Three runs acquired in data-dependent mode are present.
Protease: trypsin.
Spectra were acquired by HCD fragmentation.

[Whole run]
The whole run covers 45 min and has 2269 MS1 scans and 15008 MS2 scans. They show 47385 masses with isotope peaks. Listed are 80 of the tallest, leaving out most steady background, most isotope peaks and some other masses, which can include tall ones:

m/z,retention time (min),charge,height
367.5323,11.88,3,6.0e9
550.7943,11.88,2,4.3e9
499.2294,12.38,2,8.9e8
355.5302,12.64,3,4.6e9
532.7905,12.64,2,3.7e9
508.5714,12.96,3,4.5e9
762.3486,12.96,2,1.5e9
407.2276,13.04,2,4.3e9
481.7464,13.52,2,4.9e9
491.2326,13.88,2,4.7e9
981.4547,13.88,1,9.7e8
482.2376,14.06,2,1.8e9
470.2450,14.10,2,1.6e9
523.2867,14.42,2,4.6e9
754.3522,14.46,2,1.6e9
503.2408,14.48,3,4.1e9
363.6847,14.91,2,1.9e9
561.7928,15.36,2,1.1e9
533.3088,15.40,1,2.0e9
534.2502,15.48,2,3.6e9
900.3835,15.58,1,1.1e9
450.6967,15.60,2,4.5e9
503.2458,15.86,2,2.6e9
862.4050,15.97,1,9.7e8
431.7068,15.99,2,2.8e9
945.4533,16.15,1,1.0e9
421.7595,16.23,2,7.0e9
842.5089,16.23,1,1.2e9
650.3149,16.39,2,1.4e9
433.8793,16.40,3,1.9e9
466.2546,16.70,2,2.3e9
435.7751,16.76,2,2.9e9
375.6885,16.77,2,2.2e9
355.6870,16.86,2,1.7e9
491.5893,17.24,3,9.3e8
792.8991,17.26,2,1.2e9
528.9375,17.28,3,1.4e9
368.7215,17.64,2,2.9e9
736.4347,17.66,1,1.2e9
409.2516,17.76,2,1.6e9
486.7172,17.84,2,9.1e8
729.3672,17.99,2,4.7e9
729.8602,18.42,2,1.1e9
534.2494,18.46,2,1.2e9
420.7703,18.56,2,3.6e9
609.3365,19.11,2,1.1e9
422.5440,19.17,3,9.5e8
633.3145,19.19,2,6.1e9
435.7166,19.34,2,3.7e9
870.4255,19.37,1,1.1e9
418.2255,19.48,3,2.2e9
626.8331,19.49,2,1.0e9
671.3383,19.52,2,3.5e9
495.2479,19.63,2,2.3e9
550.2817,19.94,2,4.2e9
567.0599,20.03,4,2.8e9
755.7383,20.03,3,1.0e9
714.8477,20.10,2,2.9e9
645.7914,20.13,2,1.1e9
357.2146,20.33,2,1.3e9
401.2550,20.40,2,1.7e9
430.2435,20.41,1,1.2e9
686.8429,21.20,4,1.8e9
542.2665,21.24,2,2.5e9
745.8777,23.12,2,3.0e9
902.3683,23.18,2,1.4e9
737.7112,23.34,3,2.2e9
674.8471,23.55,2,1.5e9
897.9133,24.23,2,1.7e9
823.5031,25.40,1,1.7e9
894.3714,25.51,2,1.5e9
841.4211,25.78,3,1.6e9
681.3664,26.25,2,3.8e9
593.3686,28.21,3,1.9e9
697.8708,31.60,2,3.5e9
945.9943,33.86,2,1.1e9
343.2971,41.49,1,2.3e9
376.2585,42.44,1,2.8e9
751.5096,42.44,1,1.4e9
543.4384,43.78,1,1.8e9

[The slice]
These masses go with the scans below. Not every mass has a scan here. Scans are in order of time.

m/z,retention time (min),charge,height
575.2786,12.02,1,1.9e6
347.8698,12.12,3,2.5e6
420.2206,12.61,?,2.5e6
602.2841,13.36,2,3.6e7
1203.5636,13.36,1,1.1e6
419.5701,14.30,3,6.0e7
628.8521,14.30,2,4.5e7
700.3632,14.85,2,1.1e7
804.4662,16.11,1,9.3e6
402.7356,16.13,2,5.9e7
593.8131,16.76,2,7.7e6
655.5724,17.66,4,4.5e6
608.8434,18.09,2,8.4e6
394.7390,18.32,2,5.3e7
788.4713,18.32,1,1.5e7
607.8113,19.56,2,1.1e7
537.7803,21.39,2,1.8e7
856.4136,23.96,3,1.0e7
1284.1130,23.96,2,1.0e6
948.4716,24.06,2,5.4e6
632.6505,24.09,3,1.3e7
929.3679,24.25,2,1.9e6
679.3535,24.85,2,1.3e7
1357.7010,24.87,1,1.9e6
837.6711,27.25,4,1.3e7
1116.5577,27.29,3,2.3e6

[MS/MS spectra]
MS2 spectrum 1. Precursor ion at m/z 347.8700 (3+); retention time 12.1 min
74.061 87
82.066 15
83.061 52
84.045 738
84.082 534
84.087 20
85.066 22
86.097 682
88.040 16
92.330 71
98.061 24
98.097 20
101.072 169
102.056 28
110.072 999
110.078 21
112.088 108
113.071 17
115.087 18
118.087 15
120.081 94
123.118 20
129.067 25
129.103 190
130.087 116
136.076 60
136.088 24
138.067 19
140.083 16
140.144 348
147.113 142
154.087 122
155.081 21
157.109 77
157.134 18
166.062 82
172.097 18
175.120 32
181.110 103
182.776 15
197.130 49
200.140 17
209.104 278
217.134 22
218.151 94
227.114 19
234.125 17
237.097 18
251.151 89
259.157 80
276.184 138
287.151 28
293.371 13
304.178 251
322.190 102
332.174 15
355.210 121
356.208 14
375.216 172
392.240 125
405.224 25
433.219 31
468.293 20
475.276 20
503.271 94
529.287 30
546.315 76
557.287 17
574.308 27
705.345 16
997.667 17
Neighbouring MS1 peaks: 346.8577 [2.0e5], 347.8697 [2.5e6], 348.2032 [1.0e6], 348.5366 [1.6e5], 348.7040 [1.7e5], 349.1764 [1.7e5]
Annotation: {"y1 +K": 147.113, "y1²⁺": 74.061, "y2 +A": 218.151, "y3 +H": 355.210, "y4 +I": 468.293, "b2 +RF": 304.178, "b3 +A": 375.216, "b4 +Q": 503.271, "b5 +A": 574.308, "y1-H2O": 129.103, "y1-NH3": 130.087, "y2-H2O": 200.140, "b2-NH3": 287.151, "b5-NH3": 557.287, "a2": 276.184, "a4": 475.276, "a5": 546.315, "internal-HA-CO": 181.110, "internal-HA": 209.104, "internal-IH": 251.151, "internal-AIH": 322.190, "immonium Q-NH3": 84.045, "immonium K-NH3": 84.082, "immonium L/I": 86.097, "immonium Q": 101.072, "immonium H": 110.072, "immonium R-NH3": 112.088, "immonium F": 120.081}
Assignment: RFAQAIHAK (99%)

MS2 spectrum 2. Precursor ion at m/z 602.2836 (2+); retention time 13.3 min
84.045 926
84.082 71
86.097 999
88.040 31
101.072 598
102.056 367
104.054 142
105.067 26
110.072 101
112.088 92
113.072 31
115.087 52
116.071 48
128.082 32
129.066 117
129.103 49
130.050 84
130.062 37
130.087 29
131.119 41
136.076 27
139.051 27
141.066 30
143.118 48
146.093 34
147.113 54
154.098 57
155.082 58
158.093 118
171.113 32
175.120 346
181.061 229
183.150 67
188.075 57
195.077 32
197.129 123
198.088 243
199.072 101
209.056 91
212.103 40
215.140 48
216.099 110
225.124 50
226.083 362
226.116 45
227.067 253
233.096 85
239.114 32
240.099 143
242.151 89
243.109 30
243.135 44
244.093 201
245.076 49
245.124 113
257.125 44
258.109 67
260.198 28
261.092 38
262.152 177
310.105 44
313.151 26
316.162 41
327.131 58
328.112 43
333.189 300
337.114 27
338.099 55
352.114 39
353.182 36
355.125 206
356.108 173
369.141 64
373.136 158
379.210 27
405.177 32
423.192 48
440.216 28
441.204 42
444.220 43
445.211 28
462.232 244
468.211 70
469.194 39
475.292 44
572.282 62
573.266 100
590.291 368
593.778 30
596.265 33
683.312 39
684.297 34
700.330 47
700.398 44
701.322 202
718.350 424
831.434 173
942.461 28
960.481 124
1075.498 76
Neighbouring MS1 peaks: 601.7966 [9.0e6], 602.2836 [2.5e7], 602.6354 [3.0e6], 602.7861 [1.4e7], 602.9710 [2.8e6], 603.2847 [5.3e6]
Annotation: {"y1 +R": 175.120, "y2 +S": 262.152, "y3 +A": 333.189, "y4 +E": 462.232, "y5 +Q": 590.291, "y6 +Q": 718.350, "y7 +L": 831.434, "y8 +E": 960.481, "y9 +D": 1075.498, "b2 +QD": 244.093, "b3 +E": 373.136, "y1-NH3": 158.093, "y2-NH3": 245.124, "y3-NH3": 316.162, "y4-H2O": 444.220, "y5-H2O": 572.282, "y5-NH3": 573.266, "y6-NH3": 701.322, "y8-H2O": 942.461, "b2-H2O": 226.083, "b2-NH3": 227.067, "b3-H2O": 355.125, "b3-NH3": 356.108, "b4-H2O": 468.211, "b4-NH3": 469.194, "b5-H2O": 596.265, "a1": 101.072, "a2": 216.099, "p-NH3²⁺": 593.778, "internal-EL-CO": 215.140, "internal-EL-H2O": 225.124, "internal-QE-H2O": 240.099, "internal-LQ": 242.151, "internal-EL": 243.135, "internal-DE": 245.076, "internal-QQ": 257.125, "internal-QE": 258.109, "immonium E-H2O": 84.045, "immonium L/I": 86.097, "immonium D": 88.040, "immonium E": 102.056, "immonium R-NH3": 112.088}
Assignment: QDELQQEASR (99%)

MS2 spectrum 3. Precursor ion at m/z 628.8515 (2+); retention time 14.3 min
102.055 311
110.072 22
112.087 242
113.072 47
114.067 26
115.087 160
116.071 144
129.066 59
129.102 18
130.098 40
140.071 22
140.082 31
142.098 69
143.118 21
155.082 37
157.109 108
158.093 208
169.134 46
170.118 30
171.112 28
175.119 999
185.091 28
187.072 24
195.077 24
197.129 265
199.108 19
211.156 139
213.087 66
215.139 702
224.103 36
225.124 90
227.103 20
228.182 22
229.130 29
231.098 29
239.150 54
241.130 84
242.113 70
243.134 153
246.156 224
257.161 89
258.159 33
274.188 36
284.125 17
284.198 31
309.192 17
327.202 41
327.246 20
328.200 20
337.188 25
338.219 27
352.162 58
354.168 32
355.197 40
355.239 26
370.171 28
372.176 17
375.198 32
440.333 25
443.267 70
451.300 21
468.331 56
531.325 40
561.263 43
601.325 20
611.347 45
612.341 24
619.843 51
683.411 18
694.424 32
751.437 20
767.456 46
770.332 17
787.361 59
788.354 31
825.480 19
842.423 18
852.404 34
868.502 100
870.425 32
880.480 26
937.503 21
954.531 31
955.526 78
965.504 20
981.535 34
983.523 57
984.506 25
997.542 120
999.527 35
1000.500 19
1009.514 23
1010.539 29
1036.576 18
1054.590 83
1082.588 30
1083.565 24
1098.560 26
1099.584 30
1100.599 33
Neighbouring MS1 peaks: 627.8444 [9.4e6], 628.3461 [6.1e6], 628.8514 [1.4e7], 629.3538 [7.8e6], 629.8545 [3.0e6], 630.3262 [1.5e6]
Annotation: {"y1 +R": 175.119, "y2 +V": 274.188, "y5 +GSI": 531.325, "y8²⁺ +TRP": 443.267, "b2 +EI": 243.134, "b3 +E": 372.176, "b8": 870.425, "b9 +I": 983.523, "b10 +V": 1082.588, "y1-H2O": 157.109, "y1-NH3": 158.093, "y2-NH3": 257.161, "y6-NH3": 611.347, "y7-NH3": 767.456, "y8-NH3": 868.502, "y9-NH3": 997.542, "b2-H2O": 225.124, "b3-H2O": 354.168, "b9-H2O": 965.504, "a1": 102.055, "a2": 215.139, "a9": 955.526, "a10": 1054.590, "p-H2O²⁺": 619.843, "internal-PG": 155.082, "internal-ET-H2O": 213.087, "internal-PGS-H2O": 224.103, "internal-ET": 231.098, "internal-PGS": 242.113, "internal-TR": 258.159, "internal-PGSI": 355.197, "immonium R-NH3": 112.087}
Assignment: EIETRPGSIVR (99%)

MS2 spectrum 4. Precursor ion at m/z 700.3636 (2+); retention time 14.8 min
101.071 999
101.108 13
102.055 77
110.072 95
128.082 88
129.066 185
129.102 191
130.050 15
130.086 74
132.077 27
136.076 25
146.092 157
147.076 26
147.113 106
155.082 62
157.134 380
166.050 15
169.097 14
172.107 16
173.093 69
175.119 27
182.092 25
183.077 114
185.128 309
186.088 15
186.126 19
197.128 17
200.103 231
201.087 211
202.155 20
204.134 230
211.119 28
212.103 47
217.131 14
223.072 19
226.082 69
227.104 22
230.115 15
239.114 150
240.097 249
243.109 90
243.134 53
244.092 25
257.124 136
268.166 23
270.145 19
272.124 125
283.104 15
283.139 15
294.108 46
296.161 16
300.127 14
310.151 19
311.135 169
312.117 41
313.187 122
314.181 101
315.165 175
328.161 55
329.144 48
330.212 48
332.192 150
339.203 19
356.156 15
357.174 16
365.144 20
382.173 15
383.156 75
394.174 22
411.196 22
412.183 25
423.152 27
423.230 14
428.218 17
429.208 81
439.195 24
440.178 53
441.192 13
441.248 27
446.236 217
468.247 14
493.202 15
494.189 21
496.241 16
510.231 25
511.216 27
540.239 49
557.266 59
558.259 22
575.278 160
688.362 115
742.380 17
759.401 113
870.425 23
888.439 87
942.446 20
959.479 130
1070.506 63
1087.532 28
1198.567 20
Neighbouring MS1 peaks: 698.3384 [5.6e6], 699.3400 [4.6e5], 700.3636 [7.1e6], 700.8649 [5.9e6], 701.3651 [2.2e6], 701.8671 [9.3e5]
Annotation: {"y1 +K": 147.113, "y2 +G": 204.134, "y3 +Q": 332.192, "y4 +N": 446.236, "y5 +E": 575.278, "y6 +L": 688.362, "y7 +A": 759.401, "y8 +E": 888.439, "y9 +A": 959.479, "y10 +Q": 1087.532, "b2 +LA": 185.128, "b3 +Q": 313.187, "b4 +Q": 441.248, "y1-H2O": 129.102, "y1-NH3": 130.086, "y3-H2O": 314.181, "y3-NH3": 315.165, "y4-NH3": 429.208, "y5-H2O": 557.266, "y7-NH3": 742.380, "y8-H2O": 870.425, "y9-NH3": 942.446, "y10-NH3": 1070.506, "y11-NH3": 1198.567, "b3-NH3": 296.161, "a2": 157.134, "internal-AEA": 272.124, "internal-QAE-H2O": 311.135, "internal-AQQ": 328.161, "internal-QAE": 329.144, "internal-LEN": 357.174, "immonium Q": 101.071, "immonium K": 101.108, "immonium E": 102.055}
Assignment: LAQQAEALENQGK (99%)

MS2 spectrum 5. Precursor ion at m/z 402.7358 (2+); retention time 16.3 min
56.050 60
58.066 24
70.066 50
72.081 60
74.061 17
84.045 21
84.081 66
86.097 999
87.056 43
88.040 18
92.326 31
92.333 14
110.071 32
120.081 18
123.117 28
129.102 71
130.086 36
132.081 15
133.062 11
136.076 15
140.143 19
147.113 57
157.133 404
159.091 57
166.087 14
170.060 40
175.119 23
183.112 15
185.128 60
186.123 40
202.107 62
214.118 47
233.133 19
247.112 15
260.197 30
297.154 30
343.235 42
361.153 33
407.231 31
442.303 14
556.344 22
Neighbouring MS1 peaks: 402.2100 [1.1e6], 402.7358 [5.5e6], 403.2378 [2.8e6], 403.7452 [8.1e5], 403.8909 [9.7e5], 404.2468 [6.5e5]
Annotation: {"y1 +K": 147.113, "y2 +L": 260.197, "y3 +M[+15.9949]": 407.231, "b2 +AL": 185.128, "y1-H2O": 129.102, "y1-NH3": 130.086, "y3-CH4SO": 343.235, "y4-CH4SO": 442.303, "y5-CH4SO": 556.344, "a2": 157.133, "internal-NV-CO": 186.123, "internal-NV": 214.118, "internal-VM[+15.9949]": 247.112, "internal-NVM[+15.9949]": 361.153, "immonium V": 72.081, "immonium K-NH3": 84.081, "immonium L/I": 86.097, "immonium N": 87.056}
Assignment: ALNVM[+15.9949]LK (95%)

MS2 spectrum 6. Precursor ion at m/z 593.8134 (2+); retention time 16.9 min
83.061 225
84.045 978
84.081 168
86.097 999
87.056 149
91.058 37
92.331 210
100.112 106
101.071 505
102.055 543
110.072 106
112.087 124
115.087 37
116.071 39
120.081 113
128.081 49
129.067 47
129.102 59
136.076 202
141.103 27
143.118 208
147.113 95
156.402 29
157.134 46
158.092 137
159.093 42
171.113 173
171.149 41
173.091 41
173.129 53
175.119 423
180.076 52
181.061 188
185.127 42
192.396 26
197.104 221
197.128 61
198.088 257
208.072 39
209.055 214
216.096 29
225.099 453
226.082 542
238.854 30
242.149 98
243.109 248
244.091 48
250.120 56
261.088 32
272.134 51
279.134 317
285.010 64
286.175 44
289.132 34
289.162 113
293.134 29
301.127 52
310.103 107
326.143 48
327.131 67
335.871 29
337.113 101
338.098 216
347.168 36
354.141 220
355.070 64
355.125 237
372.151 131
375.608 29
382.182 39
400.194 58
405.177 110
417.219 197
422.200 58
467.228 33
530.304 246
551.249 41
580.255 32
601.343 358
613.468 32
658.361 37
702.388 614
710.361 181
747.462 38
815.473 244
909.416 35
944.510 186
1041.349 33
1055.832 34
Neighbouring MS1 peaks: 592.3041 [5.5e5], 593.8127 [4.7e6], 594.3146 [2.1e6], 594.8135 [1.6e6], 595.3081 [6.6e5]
Annotation: {"y1 +R": 175.119, "y2 +N": 289.162, "y3 +Q": 417.219, "y4 +L": 530.304, "y5 +A": 601.343, "y6 +T": 702.388, "y7 +L": 815.473, "y8 +E": 944.510, "b2 +QN": 243.109, "b3 +E": 372.151, "y1-NH3": 158.092, "y2-NH3": 272.134, "y3-NH3": 400.194, "b2-H2O": 225.099, "b2-NH3": 226.082, "b3-H2O": 354.141, "b3-NH3": 355.125, "b4-H2O": 467.228, "a1": 101.071, "internal-AL-CO": 157.134, "internal-TA": 173.091, "internal-AL": 185.127, "internal-NE-CO": 216.096, "internal-LQ": 242.149, "internal-NE": 244.091, "internal-LTA": 286.175, "immonium E-H2O": 84.045, "immonium L/I": 86.097, "immonium N": 87.056, "immonium E": 102.055, "immonium R-NH3": 112.087}
Assignment: QNELTALQNR (99%)

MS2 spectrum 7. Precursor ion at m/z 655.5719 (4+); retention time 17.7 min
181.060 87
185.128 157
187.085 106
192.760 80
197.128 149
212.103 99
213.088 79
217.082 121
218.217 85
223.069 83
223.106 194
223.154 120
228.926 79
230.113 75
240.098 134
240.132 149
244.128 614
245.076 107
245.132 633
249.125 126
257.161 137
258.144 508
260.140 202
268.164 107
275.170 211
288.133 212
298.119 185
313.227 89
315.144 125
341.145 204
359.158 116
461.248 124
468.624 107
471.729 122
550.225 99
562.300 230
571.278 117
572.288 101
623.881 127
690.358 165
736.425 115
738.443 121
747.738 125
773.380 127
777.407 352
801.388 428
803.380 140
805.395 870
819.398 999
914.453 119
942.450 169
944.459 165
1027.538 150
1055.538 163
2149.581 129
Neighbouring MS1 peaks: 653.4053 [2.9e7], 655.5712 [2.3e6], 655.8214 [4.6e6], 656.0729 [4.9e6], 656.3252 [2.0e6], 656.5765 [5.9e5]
Annotation: {"y2 +QK": 275.170, "y3 +W": 461.248, "y4 +T": 562.300, "y5 +Q": 690.358, "y6 +E": 819.398, "b2 +DE": 245.076, "b5 +GLR": 571.278, "b7 +PH": 805.395, "b8 +H": 942.450, "b8²⁺": 471.729, "b9 +I": 1055.538, "y2-H2O": 257.161, "y2-NH3": 258.144, "y6-H2O": 801.388, "a2": 217.082, "a8": 914.453, "a9": 1027.538, "internal-PV": 197.128, "internal-NP": 212.103, "internal-QT": 230.113, "internal-TW-CO": 260.140, "internal-TW": 288.133, "internal-WQ": 315.144, "internal-EQT-H2O": 341.145, "internal-EQT": 359.158}
Assignment: DEGLRPHHIQSYGNPVEQTWQK (90%)

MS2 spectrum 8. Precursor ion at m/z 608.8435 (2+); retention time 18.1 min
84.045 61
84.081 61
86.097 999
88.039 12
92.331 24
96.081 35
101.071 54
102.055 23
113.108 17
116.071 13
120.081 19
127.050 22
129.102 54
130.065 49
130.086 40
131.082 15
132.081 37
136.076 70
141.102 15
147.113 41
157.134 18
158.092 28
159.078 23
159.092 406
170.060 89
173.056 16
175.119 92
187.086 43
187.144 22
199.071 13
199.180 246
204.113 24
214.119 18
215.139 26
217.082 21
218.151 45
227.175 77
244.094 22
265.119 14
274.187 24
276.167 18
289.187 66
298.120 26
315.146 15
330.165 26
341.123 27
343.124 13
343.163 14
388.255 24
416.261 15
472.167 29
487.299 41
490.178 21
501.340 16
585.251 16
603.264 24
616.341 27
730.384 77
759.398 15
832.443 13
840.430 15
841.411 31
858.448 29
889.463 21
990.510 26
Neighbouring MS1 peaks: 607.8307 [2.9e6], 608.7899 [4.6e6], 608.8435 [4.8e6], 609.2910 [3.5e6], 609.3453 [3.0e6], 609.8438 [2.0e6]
Annotation: {"y1 +K": 147.113, "y2 +A": 218.151, "y3 +A": 289.187, "y4 +V": 388.255, "y5 +L": 501.340, "y8 +DSE": 832.443, "y9 +G": 889.463, "y10 +T": 990.510, "b2 +IL": 227.175, "y1-H2O": 129.102, "y1-NH3": 130.086, "a2": 199.180, "internal-TG-CO": 131.082, "internal-TG": 159.078, "internal-LT-CO": 187.144, "internal-SE-H2O": 199.071, "internal-LT": 215.139, "internal-SE": 217.082, "internal-SEL": 330.165, "immonium E-H2O": 84.045, "immonium K-NH3": 84.081, "immonium L/I": 86.097, "immonium D": 88.039, "immonium E": 102.055}
Assignment: ILTGDSELVAAK (99%)
Probable co-eluting peptide: GDWQNEVNVR, 2+, precursor 608.79. Ions: b2 173.056, y1 175.119, y2 274.187, y4 487.299, y5 616.341, y6 730.384, y7 858.448

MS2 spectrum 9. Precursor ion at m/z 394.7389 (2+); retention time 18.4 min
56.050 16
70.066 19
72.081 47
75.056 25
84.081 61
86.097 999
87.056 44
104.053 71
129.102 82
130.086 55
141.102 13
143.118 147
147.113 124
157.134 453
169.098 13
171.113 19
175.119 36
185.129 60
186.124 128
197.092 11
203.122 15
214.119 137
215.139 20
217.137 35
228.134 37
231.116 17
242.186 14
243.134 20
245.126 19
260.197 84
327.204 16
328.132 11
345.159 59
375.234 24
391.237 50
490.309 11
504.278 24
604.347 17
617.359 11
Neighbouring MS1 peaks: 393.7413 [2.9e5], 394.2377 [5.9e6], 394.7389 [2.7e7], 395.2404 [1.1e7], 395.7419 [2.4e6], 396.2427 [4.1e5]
Against scan 5, this peptide measures about 15.99 Da lighter. Recurring here: that scan's b2, y1 and y2. Shifted by that mass: that scan's y3 to 391.237.
Annotation: {"y1 +K": 147.113, "y2 +L": 260.197, "y3 +M": 391.237, "y4 +V": 490.309, "y5 +N": 604.347, "b2 +AL": 185.129, "y1-H2O": 129.102, "y1-NH3": 130.086, "y2-H2O": 242.186, "a2": 157.134, "internal-NV-CO": 186.124, "internal-VM-CO": 203.122, "internal-NV": 214.119, "internal-LN": 228.134, "internal-VM": 231.116, "internal-LNV": 327.204, "internal-NVM": 345.159, "immonium V": 72.081, "immonium K-NH3": 84.081, "immonium L/I": 86.097, "immonium N": 87.056, "immonium M": 104.053}
Assignment: ALNVMLK (99%)

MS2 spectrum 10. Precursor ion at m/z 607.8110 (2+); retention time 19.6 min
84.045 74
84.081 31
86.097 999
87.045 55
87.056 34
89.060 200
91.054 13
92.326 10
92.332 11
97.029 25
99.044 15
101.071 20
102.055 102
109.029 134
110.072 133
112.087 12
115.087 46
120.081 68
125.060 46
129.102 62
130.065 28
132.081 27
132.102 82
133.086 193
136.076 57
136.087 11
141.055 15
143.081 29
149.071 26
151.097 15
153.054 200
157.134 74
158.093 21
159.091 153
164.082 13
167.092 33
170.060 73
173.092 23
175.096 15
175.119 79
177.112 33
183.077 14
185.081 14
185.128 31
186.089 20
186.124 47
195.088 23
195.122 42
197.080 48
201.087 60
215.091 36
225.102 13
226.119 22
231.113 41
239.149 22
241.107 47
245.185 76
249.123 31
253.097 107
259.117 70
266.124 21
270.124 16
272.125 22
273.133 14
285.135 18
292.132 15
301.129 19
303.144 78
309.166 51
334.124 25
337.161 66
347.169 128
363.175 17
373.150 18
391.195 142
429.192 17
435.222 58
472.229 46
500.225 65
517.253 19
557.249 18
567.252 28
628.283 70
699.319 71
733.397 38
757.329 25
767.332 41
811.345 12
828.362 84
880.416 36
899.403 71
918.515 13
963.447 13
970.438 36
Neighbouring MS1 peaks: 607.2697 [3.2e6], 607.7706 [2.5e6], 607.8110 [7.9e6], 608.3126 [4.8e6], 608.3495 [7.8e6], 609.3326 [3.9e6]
Annotation: {"y1 +L": 132.102, "y2 +L": 245.185, "b2 +AA": 143.081, "b4 +GH": 337.161, "b5 +Y": 500.225, "b6 +Q": 628.283, "b7 +A": 699.319, "b8 +E": 828.362, "b9 +A": 899.403, "b10 +A": 970.438, "a2": 115.087, "a4": 309.166, "a5": 472.229, "internal-AGH": 266.124, "internal-AEA": 272.125, "immonium E-H2O": 84.045, "immonium L/I": 86.097, "immonium Q": 101.071, "immonium E": 102.055, "immonium H": 110.072, "immonium Y": 136.076}
Assignment: AAGHYQAEAALL (95%)

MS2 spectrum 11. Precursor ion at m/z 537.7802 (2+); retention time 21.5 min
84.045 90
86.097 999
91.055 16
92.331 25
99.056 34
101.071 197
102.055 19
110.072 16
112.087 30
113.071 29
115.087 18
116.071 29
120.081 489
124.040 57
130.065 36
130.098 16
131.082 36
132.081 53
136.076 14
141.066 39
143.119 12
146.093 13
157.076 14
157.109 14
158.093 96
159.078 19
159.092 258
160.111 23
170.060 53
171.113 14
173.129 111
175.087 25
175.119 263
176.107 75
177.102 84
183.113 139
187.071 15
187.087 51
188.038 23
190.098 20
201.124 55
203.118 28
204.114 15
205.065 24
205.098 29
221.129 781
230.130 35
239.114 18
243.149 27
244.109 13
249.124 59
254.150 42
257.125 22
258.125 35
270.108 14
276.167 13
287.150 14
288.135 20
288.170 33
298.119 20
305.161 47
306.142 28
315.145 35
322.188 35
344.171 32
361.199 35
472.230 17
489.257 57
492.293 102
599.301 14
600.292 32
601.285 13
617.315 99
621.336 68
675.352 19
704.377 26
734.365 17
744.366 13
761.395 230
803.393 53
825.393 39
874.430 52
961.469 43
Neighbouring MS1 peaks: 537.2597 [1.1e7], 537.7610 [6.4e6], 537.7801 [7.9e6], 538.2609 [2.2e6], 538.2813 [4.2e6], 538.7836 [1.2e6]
Annotation: {"y1 +R": 175.119, "y2 +W": 361.199, "y3 +Q": 489.257, "y4 +Q": 617.315, "y5 +W": 803.393, "y6 +A": 874.430, "y7 +S": 961.469, "b2 +IS": 201.124, "y1-H2O": 157.109, "y1-NH3": 158.093, "y2-NH3": 344.171, "y3-NH3": 472.230, "y4-NH3": 600.292, "b2-H2O": 183.113, "b3-H2O": 254.150, "a2": 173.129, "immonium Q-NH3": 84.045, "immonium L/I": 86.097, "immonium Q": 101.071, "immonium R-NH3": 112.087, "immonium W": 159.092}
Assignment: ISAWQQWR (99%)

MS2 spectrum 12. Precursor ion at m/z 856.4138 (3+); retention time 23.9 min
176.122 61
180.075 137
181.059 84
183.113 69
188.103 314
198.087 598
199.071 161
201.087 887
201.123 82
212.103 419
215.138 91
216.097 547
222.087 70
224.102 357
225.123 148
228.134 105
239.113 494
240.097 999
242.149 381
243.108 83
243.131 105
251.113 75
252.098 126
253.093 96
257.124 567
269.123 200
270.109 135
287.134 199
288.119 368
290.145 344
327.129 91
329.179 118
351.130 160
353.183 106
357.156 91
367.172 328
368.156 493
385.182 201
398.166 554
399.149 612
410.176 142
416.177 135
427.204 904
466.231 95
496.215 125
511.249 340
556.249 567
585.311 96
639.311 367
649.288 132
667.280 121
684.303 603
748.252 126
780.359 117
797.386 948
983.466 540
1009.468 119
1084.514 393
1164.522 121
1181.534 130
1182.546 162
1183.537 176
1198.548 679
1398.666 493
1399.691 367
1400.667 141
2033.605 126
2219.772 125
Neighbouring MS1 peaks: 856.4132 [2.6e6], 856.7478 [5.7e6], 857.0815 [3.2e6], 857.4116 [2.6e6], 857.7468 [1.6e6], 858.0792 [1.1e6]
Annotation: {"y2 +DR": 290.145, "y3 +H": 427.204, "y4 +E": 556.249, "y5 +Q": 684.303, "y6 +L": 797.386, "y7 +W": 983.466, "y8 +T": 1084.514, "y9 +N": 1198.548, "y11 +SL": 1398.666, "b2 +QS": 216.097, "b3 +A": 287.134, "b4 +E": 416.177, "y3-NH3": 410.176, "y5-NH3": 667.280, "y6-NH3": 780.359, "y9-NH3": 1181.534, "b2-H2O": 198.087, "b2-NH3": 199.071, "b3-H2O": 269.123, "b3-NH3": 270.109, "b4-H2O": 398.166, "b4-NH3": 399.149, "b5-H2O": 511.249, "b6-H2O": 639.311, "a2": 188.103, "internal-SL-H2O": 183.113, "internal-AE": 201.087, "internal-SL": 201.123, "internal-EL-CO": 215.138, "internal-EL-H2O": 225.123, "internal-LN": 228.134, "internal-LQ": 242.149, "internal-EL": 243.131, "internal-HD": 253.093, "internal-QQ": 257.124, "internal-SAE": 288.119, "internal-QSL": 329.179, "internal-QQQ": 385.182, "y9-NH3 isotope": 1182.546}
Assignment: QSAELQQQQQSLNTWLQEHDR (99%)

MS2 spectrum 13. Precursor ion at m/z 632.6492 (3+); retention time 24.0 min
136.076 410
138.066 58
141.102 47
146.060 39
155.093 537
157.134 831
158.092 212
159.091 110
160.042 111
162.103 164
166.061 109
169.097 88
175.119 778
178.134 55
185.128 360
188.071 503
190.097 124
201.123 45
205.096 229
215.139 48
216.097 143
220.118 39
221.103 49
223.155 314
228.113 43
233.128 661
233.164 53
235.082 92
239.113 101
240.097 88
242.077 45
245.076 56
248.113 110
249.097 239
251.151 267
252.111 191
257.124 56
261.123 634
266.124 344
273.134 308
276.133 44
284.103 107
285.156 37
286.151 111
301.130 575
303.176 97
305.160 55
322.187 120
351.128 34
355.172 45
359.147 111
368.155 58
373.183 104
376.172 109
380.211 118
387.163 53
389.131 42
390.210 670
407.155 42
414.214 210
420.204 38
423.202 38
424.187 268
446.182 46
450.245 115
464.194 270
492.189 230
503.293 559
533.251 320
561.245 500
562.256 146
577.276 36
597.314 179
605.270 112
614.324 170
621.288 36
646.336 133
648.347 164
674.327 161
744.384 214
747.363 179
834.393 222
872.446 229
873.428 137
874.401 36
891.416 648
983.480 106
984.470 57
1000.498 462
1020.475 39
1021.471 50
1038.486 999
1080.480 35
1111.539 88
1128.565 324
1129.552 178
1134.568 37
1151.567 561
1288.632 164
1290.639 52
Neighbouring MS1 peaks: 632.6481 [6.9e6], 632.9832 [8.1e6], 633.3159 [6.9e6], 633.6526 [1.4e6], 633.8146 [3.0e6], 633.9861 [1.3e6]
Annotation: {"y1 +R": 175.119, "y2 +Q": 303.176, "y3 +S": 390.210, "y4 +L": 503.293, "y6 +DE": 747.363, "y7 +S": 834.393, "y8 +G": 891.416, "y9 +F": 1038.486, "y10 +L": 1151.567, "y11 +H": 1288.632, "b2 +IA": 185.128, "b6²⁺": 373.183, "y1-NH3": 158.092, "y2-NH3": 286.151, "y5-H2O": 614.324, "y9-H2O": 1020.475, "a2": 157.134, "internal-GSDE": 389.131, "internal-FGSD": 407.155, "internal-YHL": 414.214, "internal-PYY": 424.187, "internal-YYH": 464.194, "internal-PYYH": 561.245, "internal-YYHL": 577.276, "internal-PYYHL": 674.327, "immonium Y": 136.076, "y9-H2O isotope": 1021.471}
Assignment: IAPYYHLFGSDELSQR (99%)
Probable co-eluting peptide: HQQQFFQFR, 2+, precursor 633.31. Ions: b2 266.124, y2 322.187, y3 450.245, y4 597.314, y5 744.384, y6 872.446, y7 1000.498, y8 1128.565

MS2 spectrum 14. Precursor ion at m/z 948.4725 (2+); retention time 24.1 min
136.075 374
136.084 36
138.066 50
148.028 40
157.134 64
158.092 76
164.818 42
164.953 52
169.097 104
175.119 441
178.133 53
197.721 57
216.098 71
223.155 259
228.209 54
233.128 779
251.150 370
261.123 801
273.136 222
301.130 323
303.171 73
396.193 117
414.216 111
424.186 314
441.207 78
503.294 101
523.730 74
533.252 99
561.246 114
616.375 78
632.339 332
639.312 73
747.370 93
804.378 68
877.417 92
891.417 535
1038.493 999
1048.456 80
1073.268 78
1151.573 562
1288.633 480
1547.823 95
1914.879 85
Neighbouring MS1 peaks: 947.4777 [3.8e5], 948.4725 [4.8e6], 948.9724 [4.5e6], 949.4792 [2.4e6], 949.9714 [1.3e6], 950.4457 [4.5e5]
Same neutral mass as scan 13, in a different charge state and at about the same time. Shared peaks include scan 13's y1, y4, y6, y8, y9, y10 and y11.
Annotation: {"y1 +R": 175.119, "y4 +LSQ": 503.294, "y5 +E": 632.339, "y6 +D": 747.370, "y8 +GS": 891.417, "y9 +F": 1038.493, "y10 +L": 1151.573, "y11 +H": 1288.633, "y1-NH3": 158.092, "a2": 157.134, "internal-AP": 169.097, "internal-SQ": 216.098, "internal-HL-CO": 223.155, "internal-PY-CO": 233.128, "internal-HL": 251.150, "internal-PY": 261.123, "internal-YH-CO": 273.136, "internal-YH": 301.130, "internal-YHL": 414.216, "internal-PYY": 424.186, "internal-PYYH": 561.246, "immonium Y": 136.075}
Assignment: IAPYYHLFGSDELSQR (99%)

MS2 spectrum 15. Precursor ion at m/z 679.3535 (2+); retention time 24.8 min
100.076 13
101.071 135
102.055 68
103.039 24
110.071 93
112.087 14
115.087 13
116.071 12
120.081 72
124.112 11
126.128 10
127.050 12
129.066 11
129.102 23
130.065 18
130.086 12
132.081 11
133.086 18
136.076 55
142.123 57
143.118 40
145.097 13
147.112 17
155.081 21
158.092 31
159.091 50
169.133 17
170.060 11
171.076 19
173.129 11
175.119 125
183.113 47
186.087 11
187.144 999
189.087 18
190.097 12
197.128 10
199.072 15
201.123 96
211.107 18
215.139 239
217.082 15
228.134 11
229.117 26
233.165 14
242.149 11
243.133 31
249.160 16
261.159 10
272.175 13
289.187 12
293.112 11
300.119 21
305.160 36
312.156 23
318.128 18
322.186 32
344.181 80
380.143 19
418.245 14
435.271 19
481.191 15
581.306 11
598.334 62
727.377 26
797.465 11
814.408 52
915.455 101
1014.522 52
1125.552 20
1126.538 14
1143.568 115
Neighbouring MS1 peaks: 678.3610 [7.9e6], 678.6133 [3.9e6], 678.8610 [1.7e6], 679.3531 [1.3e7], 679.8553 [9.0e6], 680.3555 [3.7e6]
Annotation: {"y1 +R": 175.119, "y2 +F": 322.186, "y3 +L": 435.271, "y4 +Y": 598.334, "y5 +E": 727.377, "y6 +S": 814.408, "y7 +T": 915.455, "y8 +V": 1014.522, "y9 +E": 1143.568, "b2 +TI": 215.139, "b3 +E": 344.181, "y1-NH3": 158.092, "y2-NH3": 305.160, "y3-NH3": 418.245, "y4-NH3": 581.306, "y9-H2O": 1125.552, "y9-NH3": 1126.538, "b2-H2O": 197.128, "a2": 187.144, "internal-TS-H2O": 171.076, "internal-VT-CO": 173.129, "internal-VT-H2O": 183.113, "internal-TS": 189.087, "internal-SE-H2O": 199.072, "internal-VT": 201.123, "internal-EV-H2O": 211.107, "internal-SE": 217.082, "internal-EV": 229.117, "internal-LF-CO": 233.165, "internal-IE": 243.133, "internal-LF": 261.159, "internal-EY": 293.112, "internal-TSE-H2O": 300.119, "internal-TSE": 318.128, "internal-SEY": 380.143, "internal-TSEY": 481.191, "immonium E": 102.055, "immonium R-NH3": 112.087, "immonium F": 120.081, "immonium Y": 136.076}
Assignment: TIEVTSEYLFR (99%)

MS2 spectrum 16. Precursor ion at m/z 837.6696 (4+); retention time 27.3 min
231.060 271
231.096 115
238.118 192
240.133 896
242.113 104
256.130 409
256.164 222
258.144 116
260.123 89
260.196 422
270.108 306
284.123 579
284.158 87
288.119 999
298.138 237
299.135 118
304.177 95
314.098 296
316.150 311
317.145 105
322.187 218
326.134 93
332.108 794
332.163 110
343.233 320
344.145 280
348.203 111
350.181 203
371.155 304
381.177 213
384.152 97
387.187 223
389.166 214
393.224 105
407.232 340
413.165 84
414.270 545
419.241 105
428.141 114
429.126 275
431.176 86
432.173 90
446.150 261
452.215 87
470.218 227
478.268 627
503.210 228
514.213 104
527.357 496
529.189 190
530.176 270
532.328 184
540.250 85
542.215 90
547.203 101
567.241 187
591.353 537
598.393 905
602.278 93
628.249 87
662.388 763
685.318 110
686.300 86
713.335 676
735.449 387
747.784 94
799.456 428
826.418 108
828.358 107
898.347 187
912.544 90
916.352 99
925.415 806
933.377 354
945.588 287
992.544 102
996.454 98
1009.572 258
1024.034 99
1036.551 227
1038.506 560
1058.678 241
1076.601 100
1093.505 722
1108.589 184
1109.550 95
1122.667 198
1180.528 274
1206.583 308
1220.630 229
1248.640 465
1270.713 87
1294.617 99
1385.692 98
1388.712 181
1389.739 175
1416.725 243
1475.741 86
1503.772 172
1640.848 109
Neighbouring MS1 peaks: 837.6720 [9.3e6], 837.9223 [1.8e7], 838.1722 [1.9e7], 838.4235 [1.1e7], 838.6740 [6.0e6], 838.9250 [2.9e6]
Annotation: {"y2 +LK": 260.196, "y3 +M[+15.9949]": 407.232, "y4 +A": 478.268, "y5 +L": 591.353, "y6 +A": 662.388, "y7 +H": 799.456, "y9 +PL": 1009.572, "y10 +I": 1122.667, "y18²⁺": 1024.034, "b3 +VTG": 258.144, "b4 +E": 387.187, "b6 +TN": 602.278, "b9 +TDD": 933.377, "y3-CH4SO": 343.233, "y4-CH4SO": 414.270, "y5-CH4SO": 527.357, "y6-CH4SO": 598.393, "y7-CH4SO": 735.449, "y9-CH4SO": 945.588, "y9-NH3": 992.544, "b3-H2O": 240.133, "b5-H2O": 470.218, "b7-H2O": 685.318, "b7-NH3": 686.300, "b9-NH3": 916.352, "internal-SPA-H2O": 238.118, "internal-SPA": 256.130, "internal-ALA": 256.164, "internal-TGE-H2O": 270.108, "internal-APD": 284.123, "internal-TGE": 288.119, "internal-DLS-H2O": 298.138, "internal-TNT-H2O": 299.135, "internal-TDD-H2O": 314.098, "internal-DLS": 316.150, "internal-TNT": 317.145, "internal-LHA": 322.187, "internal-TDD": 332.108, "internal-LAM[+15.9949]": 332.163, "internal-DDL": 344.145, "internal-PLH": 348.203, "internal-PAPD": 381.177, "internal-TGET": 389.166, "internal-HALA": 393.224, "internal-PLHA": 419.241, "internal-DDLS": 431.176, "internal-TNTD": 432.173, "internal-NTDD": 446.150, "internal-PAPDA": 452.215, "internal-PDAWSR": 713.335}
Assignment: VTGETNTDDLSPAPDAWSRPDIPLHALAM[+15.9949]LK (90%)

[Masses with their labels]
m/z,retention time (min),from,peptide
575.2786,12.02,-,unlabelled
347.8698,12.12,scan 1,RFAQAIHAK
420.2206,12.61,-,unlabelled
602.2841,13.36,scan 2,QDELQQEASR
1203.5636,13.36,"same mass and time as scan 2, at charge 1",QDELQQEASR
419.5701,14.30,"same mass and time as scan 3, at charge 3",EIETRPGSIVR
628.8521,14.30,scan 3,EIETRPGSIVR
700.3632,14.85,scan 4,LAQQAEALENQGK
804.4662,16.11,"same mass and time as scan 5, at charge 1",ALNVM[+15.9949]LK
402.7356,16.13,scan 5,ALNVM[+15.9949]LK
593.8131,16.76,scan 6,QNELTALQNR
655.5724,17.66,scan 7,DEGLRPHHIQSYGNPVEQTWQK
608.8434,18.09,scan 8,ILTGDSELVAAK
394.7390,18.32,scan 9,ALNVMLK
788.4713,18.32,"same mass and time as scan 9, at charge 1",ALNVMLK
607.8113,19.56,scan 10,AAGHYQAEAALL
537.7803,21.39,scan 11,ISAWQQWR
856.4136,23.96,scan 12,QSAELQQQQQSLNTWLQEHDR
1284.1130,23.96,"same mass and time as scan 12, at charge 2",QSAELQQQQQSLNTWLQEHDR
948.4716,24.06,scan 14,IAPYYHLFGSDELSQR
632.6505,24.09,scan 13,IAPYYHLFGSDELSQR
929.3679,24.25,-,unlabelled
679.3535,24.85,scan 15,TIEVTSEYLFR
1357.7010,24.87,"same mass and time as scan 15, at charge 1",TIEVTSEYLFR
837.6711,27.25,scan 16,VTGETNTDDLSPAPDAWSRPDIPLHALAM[+15.9949]LK
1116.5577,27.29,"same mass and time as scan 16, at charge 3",VTGETNTDDLSPAPDAWSRPDIPLHALAM[+15.9949]LK